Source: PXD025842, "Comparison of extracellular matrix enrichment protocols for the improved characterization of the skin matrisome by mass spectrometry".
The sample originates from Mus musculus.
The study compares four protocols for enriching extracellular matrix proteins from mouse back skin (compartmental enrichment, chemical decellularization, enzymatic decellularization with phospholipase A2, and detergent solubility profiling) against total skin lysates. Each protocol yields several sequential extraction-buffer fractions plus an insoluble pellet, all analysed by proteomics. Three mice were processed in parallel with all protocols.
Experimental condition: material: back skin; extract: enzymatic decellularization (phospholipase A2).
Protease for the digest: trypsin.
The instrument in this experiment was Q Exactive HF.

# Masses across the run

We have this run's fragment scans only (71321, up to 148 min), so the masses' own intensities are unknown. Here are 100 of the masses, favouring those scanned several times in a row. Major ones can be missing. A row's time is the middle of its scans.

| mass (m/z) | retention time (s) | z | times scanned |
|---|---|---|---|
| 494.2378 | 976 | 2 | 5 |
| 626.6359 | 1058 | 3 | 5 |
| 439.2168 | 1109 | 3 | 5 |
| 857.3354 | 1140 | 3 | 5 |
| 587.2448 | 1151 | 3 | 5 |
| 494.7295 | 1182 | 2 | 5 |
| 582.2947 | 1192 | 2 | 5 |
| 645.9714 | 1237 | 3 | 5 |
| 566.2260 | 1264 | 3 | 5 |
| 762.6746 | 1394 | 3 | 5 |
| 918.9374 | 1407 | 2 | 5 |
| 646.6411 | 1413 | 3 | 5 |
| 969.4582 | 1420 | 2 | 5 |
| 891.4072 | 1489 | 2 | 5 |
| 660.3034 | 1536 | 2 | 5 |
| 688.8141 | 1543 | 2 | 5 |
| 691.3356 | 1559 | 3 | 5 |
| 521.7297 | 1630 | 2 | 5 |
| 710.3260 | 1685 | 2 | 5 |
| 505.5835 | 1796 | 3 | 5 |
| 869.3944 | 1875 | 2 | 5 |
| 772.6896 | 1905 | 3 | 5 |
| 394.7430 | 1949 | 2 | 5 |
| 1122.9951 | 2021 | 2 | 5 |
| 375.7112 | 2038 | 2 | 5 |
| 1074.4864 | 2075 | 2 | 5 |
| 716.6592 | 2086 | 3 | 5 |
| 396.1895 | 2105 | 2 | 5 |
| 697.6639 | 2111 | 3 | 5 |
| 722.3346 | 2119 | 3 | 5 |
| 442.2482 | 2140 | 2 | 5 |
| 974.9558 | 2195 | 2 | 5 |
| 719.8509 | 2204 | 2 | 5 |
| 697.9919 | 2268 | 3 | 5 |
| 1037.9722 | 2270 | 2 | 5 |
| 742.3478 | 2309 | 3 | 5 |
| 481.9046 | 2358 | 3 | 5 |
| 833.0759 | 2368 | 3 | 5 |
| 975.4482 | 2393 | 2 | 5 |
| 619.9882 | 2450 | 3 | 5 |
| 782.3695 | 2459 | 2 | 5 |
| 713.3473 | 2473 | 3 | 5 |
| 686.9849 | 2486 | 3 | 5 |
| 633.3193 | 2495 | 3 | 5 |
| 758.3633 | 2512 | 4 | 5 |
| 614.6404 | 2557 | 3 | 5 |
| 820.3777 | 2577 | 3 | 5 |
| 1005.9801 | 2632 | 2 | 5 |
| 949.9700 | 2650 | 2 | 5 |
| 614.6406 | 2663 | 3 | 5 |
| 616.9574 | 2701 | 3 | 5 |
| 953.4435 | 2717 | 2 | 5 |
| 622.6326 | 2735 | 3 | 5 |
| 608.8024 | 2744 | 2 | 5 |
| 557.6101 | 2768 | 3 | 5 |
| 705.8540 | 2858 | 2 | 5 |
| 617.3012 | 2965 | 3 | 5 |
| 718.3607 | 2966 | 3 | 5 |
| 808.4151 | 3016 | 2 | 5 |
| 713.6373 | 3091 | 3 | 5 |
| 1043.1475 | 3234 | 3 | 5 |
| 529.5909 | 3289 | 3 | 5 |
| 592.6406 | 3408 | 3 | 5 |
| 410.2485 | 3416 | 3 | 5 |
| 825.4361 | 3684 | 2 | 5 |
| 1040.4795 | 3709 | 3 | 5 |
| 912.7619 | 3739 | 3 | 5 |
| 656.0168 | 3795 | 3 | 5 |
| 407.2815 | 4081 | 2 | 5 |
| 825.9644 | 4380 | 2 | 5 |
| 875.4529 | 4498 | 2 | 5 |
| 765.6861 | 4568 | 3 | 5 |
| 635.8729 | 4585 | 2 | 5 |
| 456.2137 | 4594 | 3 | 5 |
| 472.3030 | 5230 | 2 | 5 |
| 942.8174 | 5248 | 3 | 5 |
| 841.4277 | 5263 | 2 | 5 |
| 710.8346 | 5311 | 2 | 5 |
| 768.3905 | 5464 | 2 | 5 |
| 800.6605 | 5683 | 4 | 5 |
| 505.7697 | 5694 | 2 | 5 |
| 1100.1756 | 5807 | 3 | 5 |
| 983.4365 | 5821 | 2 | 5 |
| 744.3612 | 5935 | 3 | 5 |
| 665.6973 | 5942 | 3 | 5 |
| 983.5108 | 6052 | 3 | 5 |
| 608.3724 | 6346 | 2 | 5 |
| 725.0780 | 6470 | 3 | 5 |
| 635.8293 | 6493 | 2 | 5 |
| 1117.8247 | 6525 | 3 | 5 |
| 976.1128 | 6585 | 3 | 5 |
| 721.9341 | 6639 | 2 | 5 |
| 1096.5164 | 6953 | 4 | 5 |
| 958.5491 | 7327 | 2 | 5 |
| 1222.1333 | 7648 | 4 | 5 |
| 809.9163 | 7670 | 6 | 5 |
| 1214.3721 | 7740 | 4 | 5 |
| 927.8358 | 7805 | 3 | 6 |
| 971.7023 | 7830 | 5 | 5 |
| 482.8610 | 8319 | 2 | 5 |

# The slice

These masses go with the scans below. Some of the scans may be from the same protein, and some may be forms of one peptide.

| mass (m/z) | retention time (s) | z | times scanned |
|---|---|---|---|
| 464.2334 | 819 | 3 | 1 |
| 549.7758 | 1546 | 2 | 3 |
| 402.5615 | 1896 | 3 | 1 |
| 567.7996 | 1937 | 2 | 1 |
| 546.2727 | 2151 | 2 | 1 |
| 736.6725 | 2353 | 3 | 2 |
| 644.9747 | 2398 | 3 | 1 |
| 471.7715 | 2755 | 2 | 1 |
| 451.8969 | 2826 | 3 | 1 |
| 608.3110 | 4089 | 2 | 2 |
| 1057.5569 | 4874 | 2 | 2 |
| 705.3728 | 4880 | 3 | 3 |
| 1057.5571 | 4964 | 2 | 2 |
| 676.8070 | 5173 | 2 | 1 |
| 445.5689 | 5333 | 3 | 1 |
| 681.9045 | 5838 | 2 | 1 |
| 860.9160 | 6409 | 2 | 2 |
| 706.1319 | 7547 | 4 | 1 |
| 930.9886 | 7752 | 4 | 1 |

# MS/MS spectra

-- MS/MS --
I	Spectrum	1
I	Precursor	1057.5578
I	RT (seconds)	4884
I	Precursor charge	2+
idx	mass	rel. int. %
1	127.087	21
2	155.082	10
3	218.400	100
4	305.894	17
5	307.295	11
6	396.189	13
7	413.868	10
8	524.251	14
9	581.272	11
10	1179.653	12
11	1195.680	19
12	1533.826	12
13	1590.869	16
Ion assignments: [(1195.680, "y13"), (1533.826, "y17"), (1590.869, "y18 +G"), (155.082, "b2 +GP"), (396.189, "b5 +P(+15.99)GA"), (524.251, "b6 +Q"), (581.272, "b7 +G"), (127.087, "a2")]
Proposed peptide: GPP(+15.99)GAQGPPGSP(+15.99)GPLGIAGLTGAR (35%)
Protein: Collagen alpha-1(III) chain (Col3a1, P08121), if the peptide is right

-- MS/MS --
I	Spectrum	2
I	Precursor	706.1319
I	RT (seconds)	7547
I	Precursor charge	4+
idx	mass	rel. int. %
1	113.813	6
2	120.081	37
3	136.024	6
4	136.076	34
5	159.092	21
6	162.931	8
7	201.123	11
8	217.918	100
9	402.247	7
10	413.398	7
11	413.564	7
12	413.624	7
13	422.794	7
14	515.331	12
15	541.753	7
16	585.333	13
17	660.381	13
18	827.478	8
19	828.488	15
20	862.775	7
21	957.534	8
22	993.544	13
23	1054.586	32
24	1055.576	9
Ion assignments: [(402.247, "y3 +NLR"), (515.331, "y4 +L"), (828.488, "y7 +AEL"), (957.534, "y8 +E"), (1054.586, "y9 +P"), (660.381, "b7"), (993.544, "b10 +YAV"), (120.081, "imm. F"), (136.076, "imm. Y"), (159.092, "imm. W")]
Proposed peptide: GHAAPILYAVWAEAGFLPEAELLNLR (90%)
Protein: Transketolase (Tkt, P40142)

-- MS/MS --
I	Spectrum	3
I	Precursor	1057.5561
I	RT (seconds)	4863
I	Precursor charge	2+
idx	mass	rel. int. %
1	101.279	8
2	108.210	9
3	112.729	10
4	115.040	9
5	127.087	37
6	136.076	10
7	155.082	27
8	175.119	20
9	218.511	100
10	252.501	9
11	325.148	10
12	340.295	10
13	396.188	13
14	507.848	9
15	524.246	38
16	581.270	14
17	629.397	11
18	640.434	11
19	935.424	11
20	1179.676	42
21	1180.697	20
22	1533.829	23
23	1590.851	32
Ion assignments: [(175.119, "y1 +R"), (1179.676, "y13"), (1533.829, "y17"), (1590.851, "y18 +G"), (155.082, "b2 +GP"), (325.148, "b4 +P(+15.99)G"), (396.188, "b5 +A"), (524.246, "b6 +Q"), (581.270, "b7 +G"), (935.424, "b11"), (127.087, "a2")]
Proposed peptide: GPP(+15.99)GAQGPP(+15.99)GSPGPLGIAGLTGAR (35%)
Protein: Collagen alpha-1(III) chain (Col3a1, P08121), if the peptide is right

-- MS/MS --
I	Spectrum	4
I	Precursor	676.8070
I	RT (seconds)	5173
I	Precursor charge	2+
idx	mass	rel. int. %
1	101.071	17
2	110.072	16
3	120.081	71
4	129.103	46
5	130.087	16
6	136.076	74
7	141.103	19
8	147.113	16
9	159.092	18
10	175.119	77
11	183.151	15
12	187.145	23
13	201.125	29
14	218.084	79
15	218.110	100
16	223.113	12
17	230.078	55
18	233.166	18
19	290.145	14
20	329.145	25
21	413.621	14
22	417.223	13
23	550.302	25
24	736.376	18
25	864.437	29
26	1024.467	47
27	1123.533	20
Ion assignments: [(175.119, "y1 +R"), (290.145, "y2 +D"), (550.302, "y4 +FI"), (736.376, "y5 +W"), (864.437, "y6 +Q"), (1024.467, "y7 +C(+57.02)"), (1123.533, "y8 +V"), (230.078, "b2 +ND"), (329.145, "b3 +V"), (101.071, "imm. Q"), (120.081, "imm. F"), (159.092, "imm. W")]
Proposed peptide: NDVC(+57.02)QWFIDR (99%)
Protein: Isoform 2 of Sarcalumenin (Srl, Q7TQ48-1) (or a close relative)

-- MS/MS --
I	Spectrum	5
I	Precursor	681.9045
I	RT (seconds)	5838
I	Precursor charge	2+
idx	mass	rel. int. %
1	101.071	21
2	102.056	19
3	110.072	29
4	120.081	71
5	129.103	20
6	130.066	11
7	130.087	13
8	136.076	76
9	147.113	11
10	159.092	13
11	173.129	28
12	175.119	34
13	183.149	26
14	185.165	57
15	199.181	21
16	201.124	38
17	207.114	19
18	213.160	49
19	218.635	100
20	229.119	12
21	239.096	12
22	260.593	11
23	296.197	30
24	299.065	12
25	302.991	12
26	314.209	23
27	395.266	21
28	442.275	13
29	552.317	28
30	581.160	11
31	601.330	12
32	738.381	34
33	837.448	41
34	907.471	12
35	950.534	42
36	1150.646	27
Ion assignments: [(175.119, "y1 +R"), (552.317, "y4 +YTL"), (738.381, "y6 +AN(+0.98)"), (837.448, "y7 +V"), (950.534, "y8 +L"), (1150.646, "y10 +TV"), (213.160, "b2 +VI"), (314.209, "b3 +T"), (296.197, "b3-H2O"), (395.266, "b4-H2O"), (185.165, "a2"), (173.129, "internal-TV-CO"), (201.124, "internal-TV"), (136.076, "imm. Y")]
Proposed peptide: VITVLVAN(+0.98)YTLR (98%)
Protein: Mucin-2 (Fcgbp, E9Q9C6)

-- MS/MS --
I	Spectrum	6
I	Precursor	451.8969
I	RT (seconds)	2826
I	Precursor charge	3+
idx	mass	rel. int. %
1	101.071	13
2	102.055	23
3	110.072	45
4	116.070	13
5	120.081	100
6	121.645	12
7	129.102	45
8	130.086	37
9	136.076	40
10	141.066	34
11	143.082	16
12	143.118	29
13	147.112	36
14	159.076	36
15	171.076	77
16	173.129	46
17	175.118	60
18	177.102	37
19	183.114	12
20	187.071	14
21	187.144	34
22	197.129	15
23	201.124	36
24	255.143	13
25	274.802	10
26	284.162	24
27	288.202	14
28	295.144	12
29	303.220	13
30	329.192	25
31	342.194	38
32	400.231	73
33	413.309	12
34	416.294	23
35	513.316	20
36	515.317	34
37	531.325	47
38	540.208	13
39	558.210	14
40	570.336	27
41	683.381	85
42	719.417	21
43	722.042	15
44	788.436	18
Ion assignments: [(175.118, "y1 +R"), (329.192, "y3 +GP"), (400.231, "y4 +A"), (513.316, "y5 +I"), (570.336, "y6 +G"), (683.381, "y7 +P(+15.99)"), (342.194, "y7(2+)"), (187.071, "b2 +GE"), (558.210, "b7"), (255.143, "y2-NH3"), (540.208, "b7-H2O"), (159.076, "a2"), (284.162, "internal-P(+15.99)GL"), (102.055, "imm. E")]
Proposed peptide: GEGGSP(+15.99)GLP(+15.99)GIAGPR (70%)
Protein: Collagen alpha-1(III) chain (Col3a1, P08121), if the peptide is right

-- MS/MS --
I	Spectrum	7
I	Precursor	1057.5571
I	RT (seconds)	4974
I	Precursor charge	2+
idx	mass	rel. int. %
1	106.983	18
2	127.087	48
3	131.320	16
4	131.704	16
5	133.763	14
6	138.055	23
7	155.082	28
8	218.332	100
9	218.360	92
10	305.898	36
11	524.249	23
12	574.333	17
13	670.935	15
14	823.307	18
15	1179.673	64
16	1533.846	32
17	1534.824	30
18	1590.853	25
Ion assignments: [(574.333, "y6"), (1179.673, "y13"), (1533.846, "y17"), (1590.853, "y18 +G"), (155.082, "b2 +GP"), (524.249, "b6"), (127.087, "a2")]
Proposed peptide: GPP(+15.99)GAQGPP(+15.99)GSPGPLGIAGLTGAR (35%)
Protein: Collagen alpha-1(III) chain (Col3a1, P08121), if the peptide is right

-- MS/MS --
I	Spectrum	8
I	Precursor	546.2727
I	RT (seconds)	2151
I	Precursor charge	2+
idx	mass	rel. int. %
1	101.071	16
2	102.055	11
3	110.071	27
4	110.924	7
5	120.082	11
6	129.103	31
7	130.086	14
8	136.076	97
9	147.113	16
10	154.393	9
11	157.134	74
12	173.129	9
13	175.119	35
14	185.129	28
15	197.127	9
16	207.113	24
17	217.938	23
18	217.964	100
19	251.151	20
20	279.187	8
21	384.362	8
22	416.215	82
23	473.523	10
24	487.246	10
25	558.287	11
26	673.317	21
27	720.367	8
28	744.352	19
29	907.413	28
Ion assignments: [(147.113, "y1 +K"), (416.215, "y4 +PGD"), (487.246, "y5 +A"), (558.287, "y6 +A"), (673.317, "y7 +D"), (744.352, "y8 +A"), (907.413, "y9 +Y"), (185.129, "b2 +AL"), (129.103, "y1-H2O"), (130.086, "y1-NH3"), (157.134, "a2"), (136.076, "imm. Y")]
Proposed peptide: ALYADAAPGDK (99%)
Protein: Isoform 2 of Sarcalumenin (Srl, Q7TQ48-1)

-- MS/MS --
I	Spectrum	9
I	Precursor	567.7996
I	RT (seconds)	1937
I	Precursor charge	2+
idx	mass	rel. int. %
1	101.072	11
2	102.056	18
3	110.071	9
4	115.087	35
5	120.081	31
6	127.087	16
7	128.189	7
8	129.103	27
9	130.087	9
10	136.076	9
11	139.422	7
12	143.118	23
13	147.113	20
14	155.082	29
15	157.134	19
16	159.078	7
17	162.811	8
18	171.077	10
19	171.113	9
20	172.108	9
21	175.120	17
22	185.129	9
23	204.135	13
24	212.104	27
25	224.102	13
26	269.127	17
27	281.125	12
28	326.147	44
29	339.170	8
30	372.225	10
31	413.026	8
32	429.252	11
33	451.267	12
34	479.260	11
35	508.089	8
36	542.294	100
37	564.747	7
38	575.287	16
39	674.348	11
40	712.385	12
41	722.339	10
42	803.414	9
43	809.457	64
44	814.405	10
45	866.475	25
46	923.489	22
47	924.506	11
Ion assignments: [(147.113, "y1 +K"), (204.135, "y2 +G"), (372.225, "y4 +PA"), (429.252, "y5 +G"), (542.294, "y6 +P(+15.99)"), (809.457, "y9 +PGL"), (866.475, "y10 +G"), (923.489, "y11 +G"), (212.104, "b3 +GGP"), (269.127, "b4 +G"), (326.147, "b5 +G"), (129.103, "y1-H2O"), (130.087, "y1-NH3"), (575.287, "b8-H2O"), (127.087, "internal-GP-CO"), (143.118, "internal-GL-CO"), (155.082, "internal-GP"), (171.077, "internal-P(+15.99)G"), (171.113, "internal-GL"), (339.170, "internal-P(+15.99)GPA"), (479.260, "internal-PGGPGL")]
Proposed peptide: GGPGGPGLP(+15.99)GPAGK (90%)
Protein: Collagen alpha-1(III) chain (Col3a1, P08121)

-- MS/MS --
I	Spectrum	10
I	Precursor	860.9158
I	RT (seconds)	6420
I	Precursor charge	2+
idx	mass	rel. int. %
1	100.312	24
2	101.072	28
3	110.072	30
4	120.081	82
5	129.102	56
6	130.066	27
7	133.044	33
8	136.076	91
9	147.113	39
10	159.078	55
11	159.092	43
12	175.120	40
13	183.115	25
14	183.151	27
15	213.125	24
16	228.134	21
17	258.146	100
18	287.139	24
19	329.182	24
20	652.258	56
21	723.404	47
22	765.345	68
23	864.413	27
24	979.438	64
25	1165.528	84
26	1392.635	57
Ion assignments: [(147.113, "y1 +K"), (652.258, "y5"), (765.345, "y6 +L"), (864.413, "y7 +V"), (979.438, "y8 +D"), (1165.528, "y9 +W"), (1392.635, "y12 +GGL"), (159.078, "b2 +TG"), (258.146, "b3 +V"), (329.182, "b4 +A"), (129.102, "y1-H2O"), (228.134, "internal-GVA"), (133.044, "imm. C(cam)"), (159.092, "imm. W")]
Proposed peptide: TGVAGGLWDVLSC(+57.02)EEK (99%)
Protein: Macrophage mannose receptor 1 (Mrc1, Q61830)

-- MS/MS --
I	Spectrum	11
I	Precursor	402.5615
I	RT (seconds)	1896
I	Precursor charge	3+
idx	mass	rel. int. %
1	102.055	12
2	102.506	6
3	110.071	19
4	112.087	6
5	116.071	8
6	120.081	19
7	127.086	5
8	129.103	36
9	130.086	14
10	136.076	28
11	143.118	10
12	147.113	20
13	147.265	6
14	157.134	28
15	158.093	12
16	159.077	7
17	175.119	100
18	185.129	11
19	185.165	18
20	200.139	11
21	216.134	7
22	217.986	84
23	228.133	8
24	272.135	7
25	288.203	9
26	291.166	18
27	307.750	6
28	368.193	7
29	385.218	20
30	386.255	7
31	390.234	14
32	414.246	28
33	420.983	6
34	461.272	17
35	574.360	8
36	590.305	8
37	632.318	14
Ion assignments: [(147.113, "y1 +K"), (291.166, "y3 +GS"), (390.234, "y4 +V"), (461.272, "y5 +A"), (574.360, "y6 +L"), (414.246, "b4"), (632.318, "b6 +M(+15.99)A"), (129.103, "y1-H2O"), (130.086, "y1-NH3"), (216.134, "y2-H2O"), (228.133, "internal-AVG"), (112.087, "imm. R-NH3")]
Proposed peptide: RGSIM(+15.99)ALAVGSK (99%)
Protein: Collagen alpha-3(VI) chain (Col6a3, E9PWQ3)

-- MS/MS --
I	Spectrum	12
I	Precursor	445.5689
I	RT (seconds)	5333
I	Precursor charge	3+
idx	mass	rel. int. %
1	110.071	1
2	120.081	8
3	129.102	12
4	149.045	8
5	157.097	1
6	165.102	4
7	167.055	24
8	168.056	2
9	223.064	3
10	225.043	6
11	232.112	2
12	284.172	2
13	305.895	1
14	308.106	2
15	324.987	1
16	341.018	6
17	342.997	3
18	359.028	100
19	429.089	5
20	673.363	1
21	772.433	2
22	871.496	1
Ion assignments: [(284.172, "y2 +HK"), (673.363, "y5 +EIF"), (772.433, "y6 +V"), (871.496, "y7 +V"), (157.097, "b2 +GV"), (129.102, "a2"), (110.071, "imm. H"), (120.081, "imm. F")]
Proposed peptide: GVFC(+57.02)VVEIFHK (90%)
Protein: Trichohyalin-like protein 1 (Tchhl1, Q9D3P1)

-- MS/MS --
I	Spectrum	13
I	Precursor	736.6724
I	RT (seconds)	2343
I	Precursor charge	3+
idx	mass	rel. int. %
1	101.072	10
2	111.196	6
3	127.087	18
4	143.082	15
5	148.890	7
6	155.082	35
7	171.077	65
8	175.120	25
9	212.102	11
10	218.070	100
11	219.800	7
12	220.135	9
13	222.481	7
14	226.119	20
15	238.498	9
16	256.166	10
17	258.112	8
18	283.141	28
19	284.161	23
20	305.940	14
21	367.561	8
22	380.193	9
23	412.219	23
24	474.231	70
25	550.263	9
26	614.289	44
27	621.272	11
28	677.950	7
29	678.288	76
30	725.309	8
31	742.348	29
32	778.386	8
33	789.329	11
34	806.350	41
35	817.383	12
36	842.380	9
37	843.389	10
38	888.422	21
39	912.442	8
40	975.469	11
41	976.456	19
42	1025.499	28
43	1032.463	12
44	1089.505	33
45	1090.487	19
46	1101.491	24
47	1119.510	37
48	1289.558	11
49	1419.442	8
Ion assignments: [(175.120, "y1 +R"), (474.231, "y4 +P(+15.99)GE"), (621.272, "y5 +M(+15.99)"), (678.288, "y6 +G"), (806.350, "y7 +Q"), (976.456, "y9 +GL"), (1089.505, "y10 +P(+15.99)"), (155.082, "b2 +GP"), (226.119, "b3 +A"), (283.141, "b4 +G"), (380.193, "b5 +P"), (550.263, "b7 +P(+15.99)G"), (817.383, "b10 +PP(+15.99)G"), (888.422, "b11 +A"), (1119.510, "b14 +SGS"), (614.289, "y6-CH4SO"), (789.329, "y7-NH3"), (1025.499, "y10-CH4SO"), (742.348, "b9-H2O"), (1101.491, "b14-H2O"), (127.087, "a2"), (143.082, "internal-P(+15.99)G-CO"), (171.077, "internal-P(+15.99)G"), (284.161, "internal-P(+15.99)GL"), (412.219, "internal-P(+15.99)GLQ"), (101.072, "imm. Q")]
Proposed peptide: GPAGPP(+15.99)GPP(+15.99)GASGSP(+15.99)GLQGM(+15.99)P(+15.99)GER (70%)
Protein: Collagen alpha-1(III) chain (Col3a1, P08121), if the peptide is right

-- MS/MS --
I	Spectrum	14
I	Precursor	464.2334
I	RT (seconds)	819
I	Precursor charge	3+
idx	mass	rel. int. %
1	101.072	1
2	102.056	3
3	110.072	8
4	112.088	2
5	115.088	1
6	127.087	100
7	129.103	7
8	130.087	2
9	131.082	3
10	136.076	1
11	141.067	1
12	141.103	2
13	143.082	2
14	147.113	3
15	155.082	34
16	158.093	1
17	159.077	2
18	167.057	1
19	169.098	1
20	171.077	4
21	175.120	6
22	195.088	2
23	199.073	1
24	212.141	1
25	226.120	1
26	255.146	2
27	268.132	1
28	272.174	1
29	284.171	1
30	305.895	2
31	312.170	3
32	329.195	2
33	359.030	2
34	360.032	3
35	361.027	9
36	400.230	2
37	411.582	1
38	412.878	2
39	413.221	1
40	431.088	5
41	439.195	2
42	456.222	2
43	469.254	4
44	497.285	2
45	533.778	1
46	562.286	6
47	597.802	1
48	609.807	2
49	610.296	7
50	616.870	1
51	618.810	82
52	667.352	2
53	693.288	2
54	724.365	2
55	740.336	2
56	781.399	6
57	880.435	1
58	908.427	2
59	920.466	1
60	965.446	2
Ion assignments: [(175.120, "y1 +R"), (272.174, "y2 +P"), (329.195, "y3 +G"), (400.230, "y4 +A"), (497.285, "y5 +P"), (667.352, "y7 +P(+15.99)G"), (781.399, "y9 +GG"), (469.254, "y10(2+) +R"), (533.778, "y11(2+) +E"), (562.286, "y12(2+) +G"), (618.810, "y13(2+) +P(+15.99)"), (412.878, "y13(3+)"), (155.082, "b2 +GP"), (268.132, "b3 +P(+15.99)"), (610.296, "b6 +GER"), (158.093, "y1-NH3"), (255.146, "y2-NH3"), (312.170, "y3-NH3"), (920.466, "y10-NH3"), (609.807, "y13-H2O(2+)"), (439.195, "b10-NH3(2+)"), (127.087, "a2"), (141.103, "internal-PA-CO"), (143.082, "internal-P(+15.99)G-CO"), (169.098, "internal-PA"), (171.077, "internal-P(+15.99)G"), (226.120, "internal-GPA"), (456.222, "internal-P(+15.99)GER"), (102.056, "imm. E"), (112.088, "imm. R-NH3")]
Proposed peptide: GPP(+15.99)GERGGP(+15.99)GPAGPR (75%)
Protein: Collagen alpha-1(III) chain (Col3a1, P08121), if the peptide is right

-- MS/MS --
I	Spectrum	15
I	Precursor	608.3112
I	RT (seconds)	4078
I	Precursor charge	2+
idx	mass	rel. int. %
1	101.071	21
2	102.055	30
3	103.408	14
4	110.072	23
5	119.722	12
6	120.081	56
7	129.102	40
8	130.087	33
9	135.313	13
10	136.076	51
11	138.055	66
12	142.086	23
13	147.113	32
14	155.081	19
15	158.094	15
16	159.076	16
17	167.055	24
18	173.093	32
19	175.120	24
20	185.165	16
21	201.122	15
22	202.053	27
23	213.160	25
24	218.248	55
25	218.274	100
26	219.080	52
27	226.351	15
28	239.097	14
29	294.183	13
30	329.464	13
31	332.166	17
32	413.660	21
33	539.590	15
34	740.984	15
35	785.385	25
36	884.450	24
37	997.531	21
Ion assignments: [(147.113, "y1 +K"), (294.183, "y2 +F"), (785.385, "y6"), (884.450, "y7 +V"), (997.531, "y8 +I"), (219.080, "b2 +AM(+15.99)"), (332.166, "b3 +I"), (129.102, "y1-H2O"), (130.087, "y1-NH3"), (155.081, "b2-CH4SO"), (101.071, "imm. Q"), (102.055, "imm. E"), (120.081, "imm. F")]
Proposed peptide: AM(+15.99)IVFQSEFK (99%)
Protein: Tetraspanin-8 (Tspan8, Q8R3G9)

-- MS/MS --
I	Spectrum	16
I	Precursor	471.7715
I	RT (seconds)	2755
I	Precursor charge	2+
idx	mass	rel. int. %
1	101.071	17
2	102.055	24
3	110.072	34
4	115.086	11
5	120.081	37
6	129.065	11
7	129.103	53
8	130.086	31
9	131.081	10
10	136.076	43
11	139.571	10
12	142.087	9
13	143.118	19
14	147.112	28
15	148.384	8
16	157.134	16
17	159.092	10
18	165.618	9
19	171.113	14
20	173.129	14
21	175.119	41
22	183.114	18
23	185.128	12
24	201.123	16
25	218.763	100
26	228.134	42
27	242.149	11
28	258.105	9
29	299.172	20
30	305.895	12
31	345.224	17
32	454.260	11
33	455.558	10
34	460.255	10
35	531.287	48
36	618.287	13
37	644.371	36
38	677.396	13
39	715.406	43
Ion assignments: [(175.119, "y1 +R"), (345.224, "y3 +AV"), (460.255, "y4 +D"), (531.287, "y5 +A"), (644.371, "y6 +I"), (715.406, "y7 +A"), (129.065, "b2 +GA"), (228.134, "b3 +V"), (299.172, "b4 +A"), (101.071, "a2"), (242.149, "internal-AVA")]
Proposed peptide: GAVAIADAVR (99%)
Protein: Ran GTPase-activating protein 1 (Rangap1, P46061)

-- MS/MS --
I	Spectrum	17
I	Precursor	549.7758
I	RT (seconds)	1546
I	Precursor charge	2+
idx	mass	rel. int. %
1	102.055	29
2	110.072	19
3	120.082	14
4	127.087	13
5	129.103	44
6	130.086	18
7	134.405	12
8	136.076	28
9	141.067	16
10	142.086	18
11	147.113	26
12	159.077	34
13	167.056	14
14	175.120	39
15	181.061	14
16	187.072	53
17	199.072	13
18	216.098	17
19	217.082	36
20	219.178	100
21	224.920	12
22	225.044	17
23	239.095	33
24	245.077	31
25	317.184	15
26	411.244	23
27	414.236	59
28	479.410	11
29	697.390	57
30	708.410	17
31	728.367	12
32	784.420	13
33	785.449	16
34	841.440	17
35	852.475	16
Ion assignments: [(147.113, "y1 +K"), (414.236, "y4 +P(+15.99)GP"), (697.390, "y7 +P(+15.99)GI"), (784.420, "y8 +S"), (841.440, "y9 +G"), (187.072, "b2 +GE"), (129.103, "y1-H2O"), (130.086, "y1-NH3"), (159.077, "a2"), (216.098, "internal-AGS"), (102.055, "imm. E")]
Proposed peptide: GEAGSP(+15.99)GIP(+15.99)GPK (55%); or GEAGSP(+15.99)GIPGP(+15.99)K (20%)
The site of the modification is ambiguous.
Protein: Collagen alpha-1(III) chain (Col3a1, P08121), if the peptide is right

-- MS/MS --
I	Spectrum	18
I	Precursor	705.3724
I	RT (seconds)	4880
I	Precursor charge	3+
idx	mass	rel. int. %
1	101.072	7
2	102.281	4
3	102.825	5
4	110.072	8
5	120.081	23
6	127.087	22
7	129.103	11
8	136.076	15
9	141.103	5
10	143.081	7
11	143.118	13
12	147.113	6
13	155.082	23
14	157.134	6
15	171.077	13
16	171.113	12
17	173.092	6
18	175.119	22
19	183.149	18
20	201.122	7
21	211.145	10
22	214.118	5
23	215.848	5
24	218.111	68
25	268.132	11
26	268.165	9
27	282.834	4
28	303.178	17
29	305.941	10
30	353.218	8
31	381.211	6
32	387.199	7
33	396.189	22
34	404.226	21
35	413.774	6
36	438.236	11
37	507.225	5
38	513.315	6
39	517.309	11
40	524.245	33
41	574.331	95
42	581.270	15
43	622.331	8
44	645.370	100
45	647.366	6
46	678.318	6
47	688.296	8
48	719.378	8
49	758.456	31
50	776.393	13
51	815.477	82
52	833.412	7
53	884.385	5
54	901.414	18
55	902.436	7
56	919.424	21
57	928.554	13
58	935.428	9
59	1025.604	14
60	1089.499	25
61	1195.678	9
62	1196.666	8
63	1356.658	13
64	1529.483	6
Ion assignments: [(175.119, "y1 +R"), (303.178, "y3 +GA"), (404.226, "y4 +T"), (517.309, "y5 +L"), (574.331, "y6 +G"), (645.370, "y7 +A"), (758.456, "y8 +I"), (815.477, "y9 +G"), (928.554, "y10 +L"), (1025.604, "y11 +P"), (513.315, "y11(2+)"), (1195.678, "y13 +P(+15.99)G"), (155.082, "b2 +GP"), (268.132, "b3 +P(+15.99)"), (396.189, "b5 +GA"), (524.245, "b6 +Q"), (581.270, "b7 +G"), (678.318, "b8 +P"), (919.424, "b11 +PGS"), (1089.499, "b13 +P(+15.99)G"), (1356.658, "b16 +PLG"), (387.199, "y4-NH3"), (507.225, "b6-NH3"), (901.414, "b11-H2O"), (127.087, "a2"), (143.081, "internal-P(+15.99)G-CO"), (143.118, "internal-LG-CO"), (171.077, "internal-P(+15.99)G"), (171.113, "internal-LG"), (183.149, "internal-PL-CO"), (211.145, "internal-PL"), (268.165, "internal-GPL"), (381.211, "internal-P(+15.99)GPL"), (438.236, "internal-P(+15.99)GPLG"), (101.072, "imm. Q")]
Proposed peptide: GPP(+15.99)GAQGPPGSP(+15.99)GPLGIAGLTGAR (65%)
Protein: Collagen alpha-1(III) chain (Col3a1, P08121), if the peptide is right

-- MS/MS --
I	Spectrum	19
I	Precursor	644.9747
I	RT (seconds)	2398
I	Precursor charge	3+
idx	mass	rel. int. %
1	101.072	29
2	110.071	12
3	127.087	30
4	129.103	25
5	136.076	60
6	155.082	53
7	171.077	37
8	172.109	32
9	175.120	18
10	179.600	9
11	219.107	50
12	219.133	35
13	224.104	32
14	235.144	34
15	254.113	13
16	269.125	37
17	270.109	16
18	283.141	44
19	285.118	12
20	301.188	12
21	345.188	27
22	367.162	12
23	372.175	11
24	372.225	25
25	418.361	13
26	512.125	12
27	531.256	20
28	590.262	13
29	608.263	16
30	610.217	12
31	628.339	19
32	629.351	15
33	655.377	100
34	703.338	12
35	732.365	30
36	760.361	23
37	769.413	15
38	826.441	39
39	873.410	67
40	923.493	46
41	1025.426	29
Ion assignments: [(301.188, "y3 +GPK"), (372.225, "y4 +A"), (655.377, "y7 +P(+15.99)GI"), (769.413, "y8 +N"), (826.441, "y9 +G"), (923.493, "y10 +P"), (270.109, "b3 +DGP"), (608.263, "b7"), (129.103, "y1-H2O"), (590.262, "b7-H2O"), (269.125, "internal-PGN"), (283.141, "internal-GPAG"), (285.118, "internal-GNP(+15.99)")]
Proposed peptide: DGPP(+15.99)GPAGNSGSPGNP(+15.99)GIAGPK (35%)
Protein: Collagen alpha-1(III) chain (Col3a1, P08121), if the peptide is right

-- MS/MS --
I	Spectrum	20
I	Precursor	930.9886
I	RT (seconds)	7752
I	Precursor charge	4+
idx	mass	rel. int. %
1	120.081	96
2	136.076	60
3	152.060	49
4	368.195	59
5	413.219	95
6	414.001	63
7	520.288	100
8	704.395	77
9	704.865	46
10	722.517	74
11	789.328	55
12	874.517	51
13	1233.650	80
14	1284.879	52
Ion assignments: [(520.288, "y4"), (704.395, "y6 +AI"), (874.517, "y8 +AV"), (1233.650, "y11 +PDF"), (413.219, "b5"), (120.081, "imm. F")]
Proposed peptide: QGGAVPIGIGIGNADISEM(+15.99)QTISFIPDFAVAIPTFR at M+2 (40%); or QGGAVP(+15.99)IGIGIGNADISEMQTISFIPDFAVAIPTFR at M+2 (20%)
The site of the modification is ambiguous.
Protein: Collagen alpha-3(VI) chain (Col6a3, E9PWQ3), if the peptide is right

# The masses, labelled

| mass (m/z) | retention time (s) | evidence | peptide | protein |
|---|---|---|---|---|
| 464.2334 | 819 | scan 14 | GPP(+15.99)GERGGP(+15.99)GPAGPR (uncertain) | Col3a1, if the peptide is right |
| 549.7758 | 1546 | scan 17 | GEAGSP(+15.99)GIP(+15.99)GPK (uncertain) | Col3a1, if the peptide is right |
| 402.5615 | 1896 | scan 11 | RGSIM(+15.99)ALAVGSK | Col6a3 |
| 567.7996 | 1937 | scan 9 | GGPGGPGLP(+15.99)GPAGK | Col3a1 |
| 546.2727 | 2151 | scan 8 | ALYADAAPGDK | Srl |
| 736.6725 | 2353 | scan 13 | GPAGPP(+15.99)GPP(+15.99)GASGSP(+15.99)GLQGM(+15.99)P(+15.99)GER (uncertain) | Col3a1, if the peptide is right |
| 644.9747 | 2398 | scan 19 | DGPP(+15.99)GPAGNSGSPGNP(+15.99)GIAGPK (only a guess) | Col3a1, if the peptide is right |
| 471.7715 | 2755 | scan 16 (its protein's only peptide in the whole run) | GAVAIADAVR | Rangap1 (rests on one peptide) |
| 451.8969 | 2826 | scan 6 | GEGGSP(+15.99)GLP(+15.99)GIAGPR (uncertain) | Col3a1, if the peptide is right |
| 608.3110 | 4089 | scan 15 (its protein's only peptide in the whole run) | AM(+15.99)IVFQSEFK | Tspan8 (rests on one peptide) |
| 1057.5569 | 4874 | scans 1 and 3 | GPP(+15.99)GAQGPP(+15.99)GSPGPLGIAGLTGAR (only a guess) | Col3a1, if the peptide is right |
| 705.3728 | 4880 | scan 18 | GPP(+15.99)GAQGPPGSP(+15.99)GPLGIAGLTGAR (uncertain) | Col3a1, if the peptide is right |
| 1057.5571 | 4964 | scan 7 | GPP(+15.99)GAQGPP(+15.99)GSPGPLGIAGLTGAR (only a guess) | Col3a1, if the peptide is right |
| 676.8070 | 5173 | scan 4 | NDVC(+57.02)QWFIDR | Srl (or a close relative) |
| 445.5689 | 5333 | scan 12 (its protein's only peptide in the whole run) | GVFC(+57.02)VVEIFHK | Tchhl1 (rests on one peptide) |
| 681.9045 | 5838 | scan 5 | VITVLVAN(+0.98)YTLR | Fcgbp |
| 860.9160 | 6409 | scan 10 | TGVAGGLWDVLSC(+57.02)EEK | Mrc1 |
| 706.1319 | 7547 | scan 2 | GHAAPILYAVWAEAGFLPEAELLNLR | Tkt |
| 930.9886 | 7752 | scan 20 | QGGAVPIGIGIGNADISEM(+15.99)QTISFIPDFAVAIPTFR at M+2 (only a guess) | Col6a3, if the peptide is right |

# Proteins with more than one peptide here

- Scans 4 and 8: 2 peptides of Isoform 2 of Sarcalumenin (Srl, Q7TQ48-1). These scans cover residues 54-64 and 645-654 of its 910 residues. 1 of the peptides could also come from a close relative.